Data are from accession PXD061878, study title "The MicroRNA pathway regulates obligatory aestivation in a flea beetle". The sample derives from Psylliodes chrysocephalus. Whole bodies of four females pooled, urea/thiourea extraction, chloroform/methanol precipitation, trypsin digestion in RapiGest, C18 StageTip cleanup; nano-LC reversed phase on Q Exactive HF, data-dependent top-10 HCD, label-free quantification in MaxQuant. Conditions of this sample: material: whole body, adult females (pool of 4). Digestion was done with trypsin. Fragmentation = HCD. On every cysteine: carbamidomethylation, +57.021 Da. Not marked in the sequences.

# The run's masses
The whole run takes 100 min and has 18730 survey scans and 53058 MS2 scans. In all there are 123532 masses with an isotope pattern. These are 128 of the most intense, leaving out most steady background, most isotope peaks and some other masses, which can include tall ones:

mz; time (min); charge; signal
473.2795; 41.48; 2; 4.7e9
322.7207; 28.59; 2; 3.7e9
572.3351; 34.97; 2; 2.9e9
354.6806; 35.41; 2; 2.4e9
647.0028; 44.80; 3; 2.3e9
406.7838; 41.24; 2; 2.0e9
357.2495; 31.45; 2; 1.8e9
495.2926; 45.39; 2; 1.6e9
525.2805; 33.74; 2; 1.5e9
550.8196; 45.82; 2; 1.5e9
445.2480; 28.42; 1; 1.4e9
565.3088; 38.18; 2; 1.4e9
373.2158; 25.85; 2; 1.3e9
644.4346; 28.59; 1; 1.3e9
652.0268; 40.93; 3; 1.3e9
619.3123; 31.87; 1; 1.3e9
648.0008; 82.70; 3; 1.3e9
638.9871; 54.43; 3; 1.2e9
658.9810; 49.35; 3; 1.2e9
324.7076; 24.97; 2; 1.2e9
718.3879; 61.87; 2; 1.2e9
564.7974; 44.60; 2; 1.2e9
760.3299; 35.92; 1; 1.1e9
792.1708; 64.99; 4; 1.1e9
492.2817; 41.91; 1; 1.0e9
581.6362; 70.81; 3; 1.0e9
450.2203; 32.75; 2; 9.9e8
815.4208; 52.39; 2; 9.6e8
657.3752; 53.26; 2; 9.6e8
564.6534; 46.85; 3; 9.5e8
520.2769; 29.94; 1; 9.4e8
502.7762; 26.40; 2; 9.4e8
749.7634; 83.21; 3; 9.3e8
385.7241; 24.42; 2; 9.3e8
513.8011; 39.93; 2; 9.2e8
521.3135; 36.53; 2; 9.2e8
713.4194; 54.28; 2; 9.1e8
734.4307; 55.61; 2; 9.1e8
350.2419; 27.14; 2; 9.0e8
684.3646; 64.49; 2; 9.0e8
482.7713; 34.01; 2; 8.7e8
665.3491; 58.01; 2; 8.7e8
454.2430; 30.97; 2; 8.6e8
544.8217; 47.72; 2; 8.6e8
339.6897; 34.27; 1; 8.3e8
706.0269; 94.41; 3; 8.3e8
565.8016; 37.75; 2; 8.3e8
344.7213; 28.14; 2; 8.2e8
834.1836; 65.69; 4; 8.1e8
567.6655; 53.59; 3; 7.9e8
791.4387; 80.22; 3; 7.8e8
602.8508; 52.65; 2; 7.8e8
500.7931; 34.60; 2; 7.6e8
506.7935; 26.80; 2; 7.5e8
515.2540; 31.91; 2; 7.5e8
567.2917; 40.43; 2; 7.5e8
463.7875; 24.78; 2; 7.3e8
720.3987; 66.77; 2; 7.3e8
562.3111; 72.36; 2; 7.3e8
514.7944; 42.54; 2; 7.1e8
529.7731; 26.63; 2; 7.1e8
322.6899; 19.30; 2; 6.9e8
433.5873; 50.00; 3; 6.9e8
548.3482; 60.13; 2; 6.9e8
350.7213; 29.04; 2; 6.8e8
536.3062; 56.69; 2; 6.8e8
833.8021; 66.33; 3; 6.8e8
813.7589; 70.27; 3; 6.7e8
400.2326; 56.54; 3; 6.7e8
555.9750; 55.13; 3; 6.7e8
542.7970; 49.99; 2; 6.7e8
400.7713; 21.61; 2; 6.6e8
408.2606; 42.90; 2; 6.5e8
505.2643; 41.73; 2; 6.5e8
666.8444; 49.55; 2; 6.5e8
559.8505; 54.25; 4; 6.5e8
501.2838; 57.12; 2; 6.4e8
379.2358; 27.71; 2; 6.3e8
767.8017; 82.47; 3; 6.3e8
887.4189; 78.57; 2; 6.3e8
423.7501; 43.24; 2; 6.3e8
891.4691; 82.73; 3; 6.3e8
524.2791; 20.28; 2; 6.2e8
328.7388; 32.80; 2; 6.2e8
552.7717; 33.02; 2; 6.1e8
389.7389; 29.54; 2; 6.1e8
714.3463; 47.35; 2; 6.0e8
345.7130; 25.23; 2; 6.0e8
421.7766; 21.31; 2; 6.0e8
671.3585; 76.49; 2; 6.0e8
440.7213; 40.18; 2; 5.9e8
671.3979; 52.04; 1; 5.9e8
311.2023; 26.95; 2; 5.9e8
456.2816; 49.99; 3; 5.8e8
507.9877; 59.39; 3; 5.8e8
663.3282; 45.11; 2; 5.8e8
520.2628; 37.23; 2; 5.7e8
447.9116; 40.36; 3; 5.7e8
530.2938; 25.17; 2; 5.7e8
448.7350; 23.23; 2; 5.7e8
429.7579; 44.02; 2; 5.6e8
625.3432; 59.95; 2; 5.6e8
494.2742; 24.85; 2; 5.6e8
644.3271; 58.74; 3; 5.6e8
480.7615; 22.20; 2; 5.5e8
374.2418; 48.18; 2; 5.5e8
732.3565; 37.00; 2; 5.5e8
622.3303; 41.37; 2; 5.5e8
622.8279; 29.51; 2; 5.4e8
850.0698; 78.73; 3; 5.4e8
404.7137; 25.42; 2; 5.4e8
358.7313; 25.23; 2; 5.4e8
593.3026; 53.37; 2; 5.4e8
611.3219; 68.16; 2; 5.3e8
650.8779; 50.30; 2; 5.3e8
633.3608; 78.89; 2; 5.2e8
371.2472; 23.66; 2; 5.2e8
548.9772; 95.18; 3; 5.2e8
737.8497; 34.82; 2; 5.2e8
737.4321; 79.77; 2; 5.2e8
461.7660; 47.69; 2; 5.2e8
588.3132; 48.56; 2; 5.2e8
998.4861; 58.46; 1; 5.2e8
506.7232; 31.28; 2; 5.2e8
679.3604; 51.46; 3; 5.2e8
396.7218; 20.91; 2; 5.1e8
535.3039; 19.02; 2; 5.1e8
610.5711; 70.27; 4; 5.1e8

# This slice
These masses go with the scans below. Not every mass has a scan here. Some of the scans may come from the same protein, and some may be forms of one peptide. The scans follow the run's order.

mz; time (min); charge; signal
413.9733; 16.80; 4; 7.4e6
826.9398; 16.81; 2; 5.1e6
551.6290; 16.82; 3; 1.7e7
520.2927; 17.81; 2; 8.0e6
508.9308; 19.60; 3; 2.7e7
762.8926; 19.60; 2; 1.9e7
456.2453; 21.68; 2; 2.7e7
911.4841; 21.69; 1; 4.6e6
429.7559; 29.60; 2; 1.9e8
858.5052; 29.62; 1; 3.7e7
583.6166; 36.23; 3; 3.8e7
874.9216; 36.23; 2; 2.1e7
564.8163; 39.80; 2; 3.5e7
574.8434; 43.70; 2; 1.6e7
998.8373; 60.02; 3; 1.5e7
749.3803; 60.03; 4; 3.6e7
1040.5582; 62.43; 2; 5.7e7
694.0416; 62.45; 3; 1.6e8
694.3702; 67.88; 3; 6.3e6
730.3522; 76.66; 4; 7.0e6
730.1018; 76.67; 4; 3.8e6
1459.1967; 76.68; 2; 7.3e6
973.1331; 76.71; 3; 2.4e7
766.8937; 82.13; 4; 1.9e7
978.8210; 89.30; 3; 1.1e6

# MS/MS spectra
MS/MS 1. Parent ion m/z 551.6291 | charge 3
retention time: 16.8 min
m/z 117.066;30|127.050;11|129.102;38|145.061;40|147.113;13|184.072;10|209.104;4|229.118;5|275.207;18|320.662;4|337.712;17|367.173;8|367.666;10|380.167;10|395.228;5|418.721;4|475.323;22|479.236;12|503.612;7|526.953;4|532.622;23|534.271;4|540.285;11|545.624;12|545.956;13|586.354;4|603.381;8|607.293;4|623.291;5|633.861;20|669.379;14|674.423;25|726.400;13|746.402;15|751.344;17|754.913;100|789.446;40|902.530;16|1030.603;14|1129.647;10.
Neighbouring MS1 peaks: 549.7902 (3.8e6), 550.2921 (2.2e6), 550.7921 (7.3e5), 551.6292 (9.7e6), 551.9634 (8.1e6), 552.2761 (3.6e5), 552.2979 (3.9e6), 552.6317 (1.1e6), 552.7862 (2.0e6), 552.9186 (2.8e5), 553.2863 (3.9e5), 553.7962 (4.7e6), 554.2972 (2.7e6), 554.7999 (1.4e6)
Peptide call: GSGNAHVQIDAQSIKK (very high, 99%)
From: Apolipophorin (PSYICH_LOCUS3168, A0A9P0CET2)
Interpreted peaks:
117.066 a2
127.050 b2-H2O
129.102 y1-H2O
145.061 b2
147.113 y1
184.072 b3-H2O
209.104 int AH
229.118 int ID
275.207 y2
337.712 y6²⁺
367.173 b8-H2O²⁺
367.666 b8-NH3²⁺
380.167 int GNAH
395.228 y7²⁺
475.323 y4
503.612 y14³⁺
532.622 y15³⁺
545.624 p-H2O³⁺
545.956 p-NH3³⁺
586.354 y5-NH3
603.381 y5
623.291 b7
633.861 y11²⁺
669.379 y12²⁺
674.423 y6
726.400 y13²⁺
746.402 y14-NH3²⁺
751.344 b8
754.913 y14²⁺
789.446 y7
902.530 y8
1129.647 y10

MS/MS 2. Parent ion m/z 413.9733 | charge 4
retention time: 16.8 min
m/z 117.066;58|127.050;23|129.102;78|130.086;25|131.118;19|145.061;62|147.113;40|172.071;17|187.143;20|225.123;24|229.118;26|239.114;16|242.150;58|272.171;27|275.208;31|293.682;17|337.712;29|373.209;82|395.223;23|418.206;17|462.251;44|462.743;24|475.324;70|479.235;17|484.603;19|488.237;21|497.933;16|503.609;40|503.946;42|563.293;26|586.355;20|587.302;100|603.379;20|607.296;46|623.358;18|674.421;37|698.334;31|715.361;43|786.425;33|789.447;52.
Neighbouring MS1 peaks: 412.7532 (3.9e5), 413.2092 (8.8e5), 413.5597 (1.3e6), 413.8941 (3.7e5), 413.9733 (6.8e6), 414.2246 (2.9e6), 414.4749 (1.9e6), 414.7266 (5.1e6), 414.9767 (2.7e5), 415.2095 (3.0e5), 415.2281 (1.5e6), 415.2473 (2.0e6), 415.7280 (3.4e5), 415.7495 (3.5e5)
Same neutral mass as scan 1, in a different charge state and at about the same time. Shared peaks include scan 1's y2, y4, y5, y6, y6²⁺, y7, y7²⁺ and y14³⁺.
Peptide call: GSGNAHVQIDAQSIKK (very high, 99%)
From: Apolipophorin (PSYICH_LOCUS3168, A0A9P0CET2)
Interpreted peaks:
117.066 a2
127.050 b2-H2O
129.102 y1-H2O
130.086 y1-NH3
145.061 b2
147.113 y1
172.071 int GN
229.118 int ID
275.208 y2
293.682 y5-NH3²⁺
337.712 y6²⁺
395.223 y7²⁺
475.324 y4
484.603 y13³⁺
503.609 y14³⁺
503.946 y14³⁺ M+1
586.355 y5-NH3
603.379 y5
674.421 y6
789.447 y7
Probable co-eluting peptide: IQVDPEK [z=2] - b2 242.150, y3 373.209, y4 488.237, y5 587.302, y6 715.361

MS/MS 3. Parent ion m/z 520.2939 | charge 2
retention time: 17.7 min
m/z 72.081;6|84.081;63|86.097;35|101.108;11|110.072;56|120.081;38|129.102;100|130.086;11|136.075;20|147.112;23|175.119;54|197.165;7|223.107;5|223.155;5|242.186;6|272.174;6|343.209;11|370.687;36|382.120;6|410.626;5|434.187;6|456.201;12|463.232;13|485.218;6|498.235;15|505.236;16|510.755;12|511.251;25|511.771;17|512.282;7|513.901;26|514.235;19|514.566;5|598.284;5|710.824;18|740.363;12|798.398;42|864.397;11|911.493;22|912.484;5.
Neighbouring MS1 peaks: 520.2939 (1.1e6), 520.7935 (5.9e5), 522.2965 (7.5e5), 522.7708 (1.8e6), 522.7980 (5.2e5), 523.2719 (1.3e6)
Peptide call: KLSLSSNYK (very high, 99%)
From: Apolipophorin (PSYICH_LOCUS3168, A0A9P0CET2)
Interpreted peaks:
84.081 K-NH3 immonium
86.097 L/I immonium
101.108 a1
129.102 y1-H2O
130.086 y1-NH3
136.075 Y immonium
147.112 y1
242.186 b2
511.251 y4
598.284 y5
798.398 y7
911.493 y8

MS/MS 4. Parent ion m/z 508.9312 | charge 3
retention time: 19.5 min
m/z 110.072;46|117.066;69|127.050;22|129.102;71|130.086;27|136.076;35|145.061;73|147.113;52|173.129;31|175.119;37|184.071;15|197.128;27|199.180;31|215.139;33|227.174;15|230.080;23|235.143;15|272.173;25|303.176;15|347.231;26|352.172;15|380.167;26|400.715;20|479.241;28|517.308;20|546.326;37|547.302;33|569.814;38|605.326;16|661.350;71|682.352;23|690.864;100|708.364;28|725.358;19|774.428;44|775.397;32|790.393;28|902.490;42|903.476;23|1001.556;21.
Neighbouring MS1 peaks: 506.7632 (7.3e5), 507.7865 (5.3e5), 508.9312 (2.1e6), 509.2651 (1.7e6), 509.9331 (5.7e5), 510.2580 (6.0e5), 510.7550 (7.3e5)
Relative to scan 2, this peptide measures about 128.09 Da lighter. Shared peaks include that scan's b2 and y1. Moved by the same mass: scan 2's y4 to 347.231 (y3 here), y6 to 546.326 (y5 here), y7 to 661.350 (y6 here).
Peptide call: GSGNAHVQIDAQSIK (very high, 99%)
From: Apolipophorin (PSYICH_LOCUS3168, A0A9P0CET2)
Interpreted peaks:
110.072 H immonium
117.066 a2
127.050 b2-H2O
129.102 y1-H2O
130.086 y1-NH3
145.061 b2
147.113 y1
184.071 b3-H2O
347.231 y3
380.167 int GNAH
546.326 y5
569.814 y10²⁺
605.326 y11²⁺
661.350 y6
682.352 y13-NH3²⁺
690.864 y13²⁺
774.428 y7
902.490 y8
1001.556 y9

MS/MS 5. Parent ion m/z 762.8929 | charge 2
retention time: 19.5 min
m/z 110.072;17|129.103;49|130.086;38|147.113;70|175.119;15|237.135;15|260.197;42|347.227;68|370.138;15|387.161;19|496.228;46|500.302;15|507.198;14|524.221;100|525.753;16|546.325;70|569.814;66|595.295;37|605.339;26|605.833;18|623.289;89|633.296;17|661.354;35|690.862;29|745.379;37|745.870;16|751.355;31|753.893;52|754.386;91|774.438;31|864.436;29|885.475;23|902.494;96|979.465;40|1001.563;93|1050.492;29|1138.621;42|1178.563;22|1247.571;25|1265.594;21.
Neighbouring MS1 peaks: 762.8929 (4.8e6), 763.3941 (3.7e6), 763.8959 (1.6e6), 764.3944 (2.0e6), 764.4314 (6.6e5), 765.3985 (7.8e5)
The same neutral mass as scan 4, in a different charge state and at about the same time. Recurring here: that scan's y5, y6, y7, y8, y9, y10²⁺, y11²⁺ and y13²⁺.
Peptide call: GSGNAHVQIDAQSIK (very high, 99%)
From: Apolipophorin (PSYICH_LOCUS3168, A0A9P0CET2)
Interpreted peaks:
110.072 H immonium
129.103 y1-H2O
130.086 y1-NH3
147.113 y1
237.135 int HV
260.197 y2
347.227 y3
370.138 b5-NH3
387.161 b5
496.228 a6
507.198 b6-NH3
524.221 b6
525.753 b11²⁺
546.325 y5
569.814 y10²⁺
595.295 a7
605.339 y11²⁺
623.289 b7
633.296 b13²⁺
661.354 y6
690.862 y13²⁺
751.355 b8
753.893 p-H2O²⁺
754.386 p-NH3²⁺
774.438 y7
864.436 b9
885.475 y8-NH3
902.494 y8
979.465 b10
1001.563 y9
1050.492 b11
1138.621 y10
1178.563 b12
1247.571 b13-H2O
1265.594 b13

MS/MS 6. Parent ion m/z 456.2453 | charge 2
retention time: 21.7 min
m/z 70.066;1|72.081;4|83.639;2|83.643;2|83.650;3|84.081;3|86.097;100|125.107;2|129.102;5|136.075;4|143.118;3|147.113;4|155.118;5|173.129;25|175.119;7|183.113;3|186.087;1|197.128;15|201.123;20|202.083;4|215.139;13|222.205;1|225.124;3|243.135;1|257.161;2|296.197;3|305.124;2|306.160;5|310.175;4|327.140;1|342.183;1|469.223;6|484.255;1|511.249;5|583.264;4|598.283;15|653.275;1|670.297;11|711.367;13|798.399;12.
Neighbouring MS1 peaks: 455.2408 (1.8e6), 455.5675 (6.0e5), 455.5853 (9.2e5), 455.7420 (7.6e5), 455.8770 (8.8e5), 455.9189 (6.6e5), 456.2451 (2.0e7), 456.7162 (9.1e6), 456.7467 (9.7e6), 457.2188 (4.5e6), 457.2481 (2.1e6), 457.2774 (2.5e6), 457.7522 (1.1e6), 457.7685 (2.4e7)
Compared with scan 3, this peptide measures about 128.10 Da lighter. Recurring here: scan 3's y1, y4, y5 and y7.
Peptide call: LSLSSNYK (very high, 99%)
From: Apolipophorin (PSYICH_LOCUS3168, A0A9P0CET2)
Interpreted peaks:
84.081 K-NH3 immonium
86.097 L/I immonium
129.102 y1-H2O
136.075 Y immonium
147.113 y1
173.129 a2
183.113 b2-H2O
201.123 b2
202.083 int SN
296.197 b3-H2O
310.175 y2
511.249 y4
598.283 y5
711.367 y6
798.399 y7

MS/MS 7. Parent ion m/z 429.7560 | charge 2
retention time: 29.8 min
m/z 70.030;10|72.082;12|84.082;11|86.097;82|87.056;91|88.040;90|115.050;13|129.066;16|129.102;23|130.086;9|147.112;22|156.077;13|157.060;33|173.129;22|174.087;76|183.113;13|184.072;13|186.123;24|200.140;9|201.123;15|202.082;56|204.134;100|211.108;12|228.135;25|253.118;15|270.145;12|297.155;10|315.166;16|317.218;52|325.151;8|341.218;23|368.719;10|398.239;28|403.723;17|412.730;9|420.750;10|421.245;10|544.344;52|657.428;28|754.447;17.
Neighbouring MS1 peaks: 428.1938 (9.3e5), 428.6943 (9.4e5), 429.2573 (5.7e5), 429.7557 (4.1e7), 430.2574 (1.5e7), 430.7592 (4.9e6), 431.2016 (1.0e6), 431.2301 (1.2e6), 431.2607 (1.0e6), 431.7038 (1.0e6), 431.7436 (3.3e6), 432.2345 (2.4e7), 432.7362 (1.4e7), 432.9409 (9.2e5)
Peptide call: NSLNLLGK (very high, 99%)
From: Apolipophorin (PSYICH_LOCUS3168, A0A9P0CET2)
Interpreted peaks:
84.082 K-NH3 immonium
86.097 L/I immonium
87.056 a1
129.102 y1-H2O
130.086 y1-NH3
147.112 y1
173.129 int SL-CO
174.087 a2
183.113 int SL-H2O
184.072 b2-H2O
186.123 y2-H2O
200.140 int LN-CO
201.123 int SL
202.082 b2
204.134 y2
228.135 int LN
297.155 b3-H2O
315.166 b3
317.218 y3
341.218 int LNL
398.239 int NLLG
420.750 p-H2O²⁺
421.245 p-NH3²⁺
544.344 y5
657.428 y6

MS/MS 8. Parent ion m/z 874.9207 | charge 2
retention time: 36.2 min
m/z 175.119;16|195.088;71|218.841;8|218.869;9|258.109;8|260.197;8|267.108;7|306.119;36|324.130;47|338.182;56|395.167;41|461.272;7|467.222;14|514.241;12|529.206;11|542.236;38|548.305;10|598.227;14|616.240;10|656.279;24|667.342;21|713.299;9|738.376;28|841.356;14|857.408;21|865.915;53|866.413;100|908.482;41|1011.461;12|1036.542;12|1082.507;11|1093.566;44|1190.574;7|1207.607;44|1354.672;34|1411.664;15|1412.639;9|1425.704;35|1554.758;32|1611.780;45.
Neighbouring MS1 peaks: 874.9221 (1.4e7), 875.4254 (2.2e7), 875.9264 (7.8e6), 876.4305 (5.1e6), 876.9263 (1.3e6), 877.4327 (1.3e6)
Peptide call: HGEAFNGQGLASLEYR (very high, 99%)
From: Apolipophorin (PSYICH_LOCUS3168, A0A9P0CET2)
Interpreted peaks:
175.119 y1
195.088 b2
258.109 int GEA
306.119 b3-H2O
324.130 b3
338.182 y2
395.167 b4
467.222 y3
514.241 a5
542.236 b5
656.279 b6
667.342 y5
713.299 b7
738.376 y6
841.356 b8
865.915 p-H2O²⁺
866.413 p-NH3²⁺
908.482 y8
1011.461 b10
1036.542 y9
1082.507 b11
1093.566 y10
1190.574 y11-NH3
1207.607 y11
1354.672 y12
1411.664 b14
1425.704 y13
1554.758 y14
1611.780 y15

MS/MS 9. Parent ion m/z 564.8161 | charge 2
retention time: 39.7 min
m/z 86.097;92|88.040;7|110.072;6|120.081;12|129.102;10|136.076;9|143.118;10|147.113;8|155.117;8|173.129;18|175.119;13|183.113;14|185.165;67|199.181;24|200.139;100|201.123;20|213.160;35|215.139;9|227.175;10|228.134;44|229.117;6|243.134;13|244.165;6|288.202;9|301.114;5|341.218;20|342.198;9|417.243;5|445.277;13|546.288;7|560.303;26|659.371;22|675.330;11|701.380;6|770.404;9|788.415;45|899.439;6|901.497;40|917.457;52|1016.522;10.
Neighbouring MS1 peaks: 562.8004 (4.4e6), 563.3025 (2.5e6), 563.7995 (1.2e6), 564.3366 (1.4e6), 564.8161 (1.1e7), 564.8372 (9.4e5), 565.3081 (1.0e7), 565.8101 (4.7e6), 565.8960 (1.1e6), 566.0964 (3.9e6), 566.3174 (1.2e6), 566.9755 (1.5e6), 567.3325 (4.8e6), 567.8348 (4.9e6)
Peptide call: NLLEVN[+0.9840]GQLK (very high, 99%)
From: Apolipophorin (PSYICH_LOCUS3168, A0A9P0CET2)
Interpreted peaks:
86.097 L/I immonium
129.102 y1-H2O
147.113 y1
199.181 int LL-CO
200.139 a2
201.123 int EV-CO
215.139 int LE-CO
227.175 int LL
228.134 b2
229.117 int EV
243.134 int LE
301.114 int N[+0.9840]GQ
341.218 b3
445.277 y4
560.303 y5
659.371 y6
770.404 y7-H2O
788.415 y7
901.497 y8

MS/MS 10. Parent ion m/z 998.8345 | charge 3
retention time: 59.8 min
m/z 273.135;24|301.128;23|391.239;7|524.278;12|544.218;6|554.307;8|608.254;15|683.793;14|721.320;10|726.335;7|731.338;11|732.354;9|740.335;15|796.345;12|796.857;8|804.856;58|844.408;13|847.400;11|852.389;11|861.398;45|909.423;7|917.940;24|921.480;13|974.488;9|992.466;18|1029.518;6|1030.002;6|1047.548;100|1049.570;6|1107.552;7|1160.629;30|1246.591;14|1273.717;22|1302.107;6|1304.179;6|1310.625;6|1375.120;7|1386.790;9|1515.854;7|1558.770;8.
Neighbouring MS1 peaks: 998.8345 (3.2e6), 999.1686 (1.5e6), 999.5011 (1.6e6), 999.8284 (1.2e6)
Peptide call: NWNEADGKHNAEIEIILPNDQYLLGK (high, 90%)
From: Apolipophorin (PSYICH_LOCUS3168, A0A9P0CET2)
Interpreted peaks:
273.135 a2
301.128 b2
524.278 y9²⁺
544.218 b4
683.793 b12²⁺
731.338 int PNDQYL
740.335 b13²⁺
796.345 b14-NH3²⁺
804.856 b14²⁺
852.389 b15-H2O²⁺
861.398 b15²⁺
909.423 b16-NH3²⁺
917.940 b16²⁺
974.488 b17²⁺
1047.548 y9
1160.629 y10
1273.717 y11
1386.790 y12
1515.854 y13

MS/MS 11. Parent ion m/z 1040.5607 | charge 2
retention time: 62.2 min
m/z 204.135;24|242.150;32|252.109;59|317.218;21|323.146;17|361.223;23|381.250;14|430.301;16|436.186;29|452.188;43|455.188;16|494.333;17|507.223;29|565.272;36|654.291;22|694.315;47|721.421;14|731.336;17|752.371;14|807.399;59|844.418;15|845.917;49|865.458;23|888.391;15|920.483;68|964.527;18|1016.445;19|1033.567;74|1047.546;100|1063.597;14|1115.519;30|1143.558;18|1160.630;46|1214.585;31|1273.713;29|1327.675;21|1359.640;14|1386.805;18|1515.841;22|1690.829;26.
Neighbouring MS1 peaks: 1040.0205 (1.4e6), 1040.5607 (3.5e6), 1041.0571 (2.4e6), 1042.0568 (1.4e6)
Relative to scan 10, the neutral mass is about 914.37 Da lighter. Recurring here: scan 10's y9, y10, y11, y12 and y13.
Peptide call: HNAEIEIILPNDQYLLGK (very high, 99%)
From: Apolipophorin (PSYICH_LOCUS3168, A0A9P0CET2)
Interpreted peaks:
204.135 y2
252.109 b2
317.218 y3
323.146 b3
430.301 y4
452.188 b4
455.188 int PNDQ
565.272 b5
694.315 b6
721.421 y6
731.336 int PNDQYL
807.399 b7
920.483 b8
1033.567 b9
1047.546 y9
1160.630 y10
1273.713 y11
1386.805 y12
1515.841 y13

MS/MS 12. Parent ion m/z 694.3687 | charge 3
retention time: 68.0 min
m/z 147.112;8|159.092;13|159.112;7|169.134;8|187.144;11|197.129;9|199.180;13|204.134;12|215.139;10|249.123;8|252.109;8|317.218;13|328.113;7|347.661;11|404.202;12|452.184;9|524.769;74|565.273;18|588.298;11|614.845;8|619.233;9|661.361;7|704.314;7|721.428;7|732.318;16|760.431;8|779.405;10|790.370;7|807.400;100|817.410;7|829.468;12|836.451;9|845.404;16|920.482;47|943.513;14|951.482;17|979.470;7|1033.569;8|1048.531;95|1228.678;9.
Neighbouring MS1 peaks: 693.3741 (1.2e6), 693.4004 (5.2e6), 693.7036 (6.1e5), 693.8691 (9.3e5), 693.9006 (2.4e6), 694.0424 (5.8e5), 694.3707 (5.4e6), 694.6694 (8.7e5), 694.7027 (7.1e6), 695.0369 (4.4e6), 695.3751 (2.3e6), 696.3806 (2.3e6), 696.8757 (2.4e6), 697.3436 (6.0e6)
Compared with scan 11, the neutral mass is about 0.98 Da heavier. Shared peaks include that scan's b4, b5, b7, b8, b9, y2, y3 and y6. Shifted by that mass: that scan's y9 to 1048.531.
Peptide call: HNAEIEIILPN[+0.9840]DQYLLGK (very high, 98%)
From: Apolipophorin (PSYICH_LOCUS3168, A0A9P0CET2)
Interpreted peaks:
147.112 y1
159.112 y3²⁺
204.134 y2
252.109 b2
317.218 y3
328.113 int PN[+0.9840]D
347.661 b6²⁺
404.202 b7²⁺
452.184 b4
524.769 y9²⁺
565.273 b5
619.233 int PN[+0.9840]DQY
721.428 y6
732.318 int PN[+0.9840]DQYL
779.405 a7
790.370 b7-NH3
807.400 b7
836.451 y7
920.482 b8
951.482 y8
1033.569 b9
1048.531 y9

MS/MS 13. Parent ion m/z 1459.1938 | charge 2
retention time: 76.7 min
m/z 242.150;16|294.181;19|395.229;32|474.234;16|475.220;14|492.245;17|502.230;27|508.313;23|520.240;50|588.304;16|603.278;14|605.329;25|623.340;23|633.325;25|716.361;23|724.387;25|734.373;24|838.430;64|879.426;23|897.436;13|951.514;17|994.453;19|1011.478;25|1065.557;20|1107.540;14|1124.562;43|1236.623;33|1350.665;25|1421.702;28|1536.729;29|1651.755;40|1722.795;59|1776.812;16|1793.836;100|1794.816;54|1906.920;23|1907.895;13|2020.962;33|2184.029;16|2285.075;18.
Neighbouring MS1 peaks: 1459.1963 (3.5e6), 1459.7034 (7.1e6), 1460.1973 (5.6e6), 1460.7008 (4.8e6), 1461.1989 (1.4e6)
Peptide call: AGLYDITYNIAADDANGNNINTDLTFK (very high, 99%)
From: Apolipophorin (PSYICH_LOCUS3168, A0A9P0CET2)
Interpreted peaks:
242.150 b3
294.181 y2
395.229 y3
492.245 a5
502.230 b5-H2O
508.313 y4
520.240 b5
605.329 y5-H2O
623.340 y5
633.325 b6
716.361 b7-H2O
724.387 y6
734.373 b7
838.430 y7
879.426 b8-H2O
897.436 b8
951.514 y8
994.453 b9-NH3
1011.478 b9
1065.557 y9
1107.540 b10-NH3
1124.562 b10
1236.623 y11
1350.665 y12
1421.702 y13
1536.729 y14
1651.755 y15
1722.795 y16
1776.812 y17-NH3
1793.836 y17
1906.920 y18
2020.962 y19
2184.029 y20
2285.075 y21

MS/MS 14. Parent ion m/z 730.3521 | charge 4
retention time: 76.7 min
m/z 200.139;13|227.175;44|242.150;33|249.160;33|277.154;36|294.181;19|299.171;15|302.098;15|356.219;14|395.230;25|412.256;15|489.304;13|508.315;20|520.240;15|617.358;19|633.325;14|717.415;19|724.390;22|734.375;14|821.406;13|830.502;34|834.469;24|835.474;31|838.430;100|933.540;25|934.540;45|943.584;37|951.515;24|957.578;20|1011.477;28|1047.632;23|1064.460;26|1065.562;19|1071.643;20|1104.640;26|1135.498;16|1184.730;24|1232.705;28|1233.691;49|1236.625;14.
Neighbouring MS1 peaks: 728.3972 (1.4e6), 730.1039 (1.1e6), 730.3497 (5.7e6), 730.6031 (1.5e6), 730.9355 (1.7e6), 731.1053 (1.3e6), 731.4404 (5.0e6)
Peptide call: AGLYDITYNIAADDANGNNINTDLTFK with an M+1 precursor (high, 90%); or AGLYDITYNIAADDAN[+0.9840]GNNINTDLTFK (very low, 10%)
Either deamidation, or the instrument picked a heavier isotope.
From: Apolipophorin (PSYICH_LOCUS3168, A0A9P0CET2)
Interpreted peaks, taking the likeliest candidate:
242.150 b3
277.154 y2-NH3
294.181 y2
299.171 int NIA
302.098 int ADD
395.230 y3
508.315 y4
520.240 b5
633.325 b6
724.390 y6
734.375 b7
821.406 y7-NH3
838.430 y7
951.515 y8
1011.477 b9
1065.562 y9
1236.625 y11

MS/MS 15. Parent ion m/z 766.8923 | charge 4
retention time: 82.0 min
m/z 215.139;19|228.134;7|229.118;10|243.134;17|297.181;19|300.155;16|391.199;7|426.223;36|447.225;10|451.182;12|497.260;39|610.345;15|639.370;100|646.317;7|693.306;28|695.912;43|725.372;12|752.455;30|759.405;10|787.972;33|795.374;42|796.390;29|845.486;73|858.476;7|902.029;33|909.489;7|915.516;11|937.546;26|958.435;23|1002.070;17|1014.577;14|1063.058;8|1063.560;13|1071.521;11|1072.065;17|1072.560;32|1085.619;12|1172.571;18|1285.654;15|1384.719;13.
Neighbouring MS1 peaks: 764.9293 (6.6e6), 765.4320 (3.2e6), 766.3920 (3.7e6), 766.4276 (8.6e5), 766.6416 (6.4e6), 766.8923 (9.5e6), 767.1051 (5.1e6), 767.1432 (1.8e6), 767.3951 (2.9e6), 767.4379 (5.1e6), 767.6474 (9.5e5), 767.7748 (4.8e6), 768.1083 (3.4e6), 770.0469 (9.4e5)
Peptide call: LESTFDVQPGTIYNIVLTLYPNHGQDK with an M+2 precursor (high, 85%); or something unlisted (very low, 15%)
From: Apolipophorin (PSYICH_LOCUS3168, A0A9P0CET2)
Interpreted peaks:
215.139 a2
243.134 b2
391.199 int IYN
447.225 y4
451.182 int STFD
646.317 int PGTIYN
693.306 b6
795.374 y7
958.435 y8
1063.058 y19-H2O²⁺
1063.560 y19-NH3²⁺
1071.521 y9
1072.065 y19²⁺
1072.560 y19²⁺ M+1
1172.571 y10
1285.654 y11
1384.719 y12

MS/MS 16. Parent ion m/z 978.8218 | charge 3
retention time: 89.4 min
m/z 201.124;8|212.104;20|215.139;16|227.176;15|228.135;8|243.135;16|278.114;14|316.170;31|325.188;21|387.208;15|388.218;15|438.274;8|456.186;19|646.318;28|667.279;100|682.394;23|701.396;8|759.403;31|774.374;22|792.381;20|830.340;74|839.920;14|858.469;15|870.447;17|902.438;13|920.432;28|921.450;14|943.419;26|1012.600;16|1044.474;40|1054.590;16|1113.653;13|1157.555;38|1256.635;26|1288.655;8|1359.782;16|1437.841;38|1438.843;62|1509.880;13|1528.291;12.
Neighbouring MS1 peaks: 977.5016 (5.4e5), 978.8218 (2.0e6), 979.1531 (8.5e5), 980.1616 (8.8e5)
Peptide call: LESTFDVQPGTIYNIVLTLYPNHGQD (high, 90%)
From: Apolipophorin (PSYICH_LOCUS3168, A0A9P0CET2)
Interpreted peaks:
212.104 int PN
215.139 a2
228.135 int VQ
243.135 b2
278.114 int YN
325.188 int VQP
456.186 y4
646.318 int PGTIYN
667.279 y6
774.374 b7-H2O
792.381 b7
830.340 y7
902.438 b8-H2O
920.432 b8
943.419 y8
1044.474 y9
1157.555 y10
1256.635 y11
1288.655 b12

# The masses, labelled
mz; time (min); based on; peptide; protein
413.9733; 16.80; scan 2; GSGNAHVQIDAQSIKK; Apolipophorin (A0A9P0CET2)
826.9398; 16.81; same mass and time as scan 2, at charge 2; GSGNAHVQIDAQSIKK; Apolipophorin (A0A9P0CET2)
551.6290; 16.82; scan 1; GSGNAHVQIDAQSIKK; Apolipophorin (A0A9P0CET2)
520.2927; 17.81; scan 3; KLSLSSNYK; Apolipophorin (A0A9P0CET2)
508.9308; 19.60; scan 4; GSGNAHVQIDAQSIK; Apolipophorin (A0A9P0CET2)
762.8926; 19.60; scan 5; GSGNAHVQIDAQSIK; Apolipophorin (A0A9P0CET2)
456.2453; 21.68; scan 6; LSLSSNYK; Apolipophorin (A0A9P0CET2)
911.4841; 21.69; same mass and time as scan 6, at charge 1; LSLSSNYK; Apolipophorin (A0A9P0CET2)
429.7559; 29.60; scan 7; NSLNLLGK; Apolipophorin (A0A9P0CET2)
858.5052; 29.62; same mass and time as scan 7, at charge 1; NSLNLLGK; Apolipophorin (A0A9P0CET2)
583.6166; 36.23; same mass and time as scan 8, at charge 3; HGEAFNGQGLASLEYR; Apolipophorin (A0A9P0CET2)
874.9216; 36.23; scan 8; HGEAFNGQGLASLEYR; Apolipophorin (A0A9P0CET2)
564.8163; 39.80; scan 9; NLLEVN[+0.9840]GQLK; Apolipophorin (A0A9P0CET2)
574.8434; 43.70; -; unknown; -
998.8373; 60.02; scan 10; NWNEADGKHNAEIEIILPNDQYLLGK; Apolipophorin (A0A9P0CET2)
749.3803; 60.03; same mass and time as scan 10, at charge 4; NWNEADGKHNAEIEIILPNDQYLLGK; Apolipophorin (A0A9P0CET2)
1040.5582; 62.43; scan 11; HNAEIEIILPNDQYLLGK; Apolipophorin (A0A9P0CET2)
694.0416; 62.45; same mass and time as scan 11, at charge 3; HNAEIEIILPNDQYLLGK; Apolipophorin (A0A9P0CET2)
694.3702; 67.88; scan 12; HNAEIEIILPN[+0.9840]DQYLLGK; Apolipophorin (A0A9P0CET2)
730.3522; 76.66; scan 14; AGLYDITYNIAADDANGNNINTDLTFK with an M+1 precursor; Apolipophorin (A0A9P0CET2)
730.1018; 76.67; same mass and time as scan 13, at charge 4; AGLYDITYNIAADDANGNNINTDLTFK; Apolipophorin (A0A9P0CET2)
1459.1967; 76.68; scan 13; AGLYDITYNIAADDANGNNINTDLTFK; Apolipophorin (A0A9P0CET2)
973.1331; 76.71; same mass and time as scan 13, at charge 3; AGLYDITYNIAADDANGNNINTDLTFK; Apolipophorin (A0A9P0CET2)
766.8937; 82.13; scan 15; LESTFDVQPGTIYNIVLTLYPNHGQDK with an M+2 precursor; Apolipophorin (A0A9P0CET2)
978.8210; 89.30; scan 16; LESTFDVQPGTIYNIVLTLYPNHGQD; Apolipophorin (A0A9P0CET2)

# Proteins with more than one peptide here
- Scans 1, 2, 3, 4, 5, 6, 7, 8, 9, 10, 11, 12, 13, 14, 15 and 16: 12 peptides of Apolipophorin (PSYICH_LOCUS3168, A0A9P0CET2). These scans cover residues 1424-1433, 1437-1452, 1456-1482, 1503-1510, 1521-1546, 1554-1569, 1578-1586 and 1592-1618 of its 3356 residues.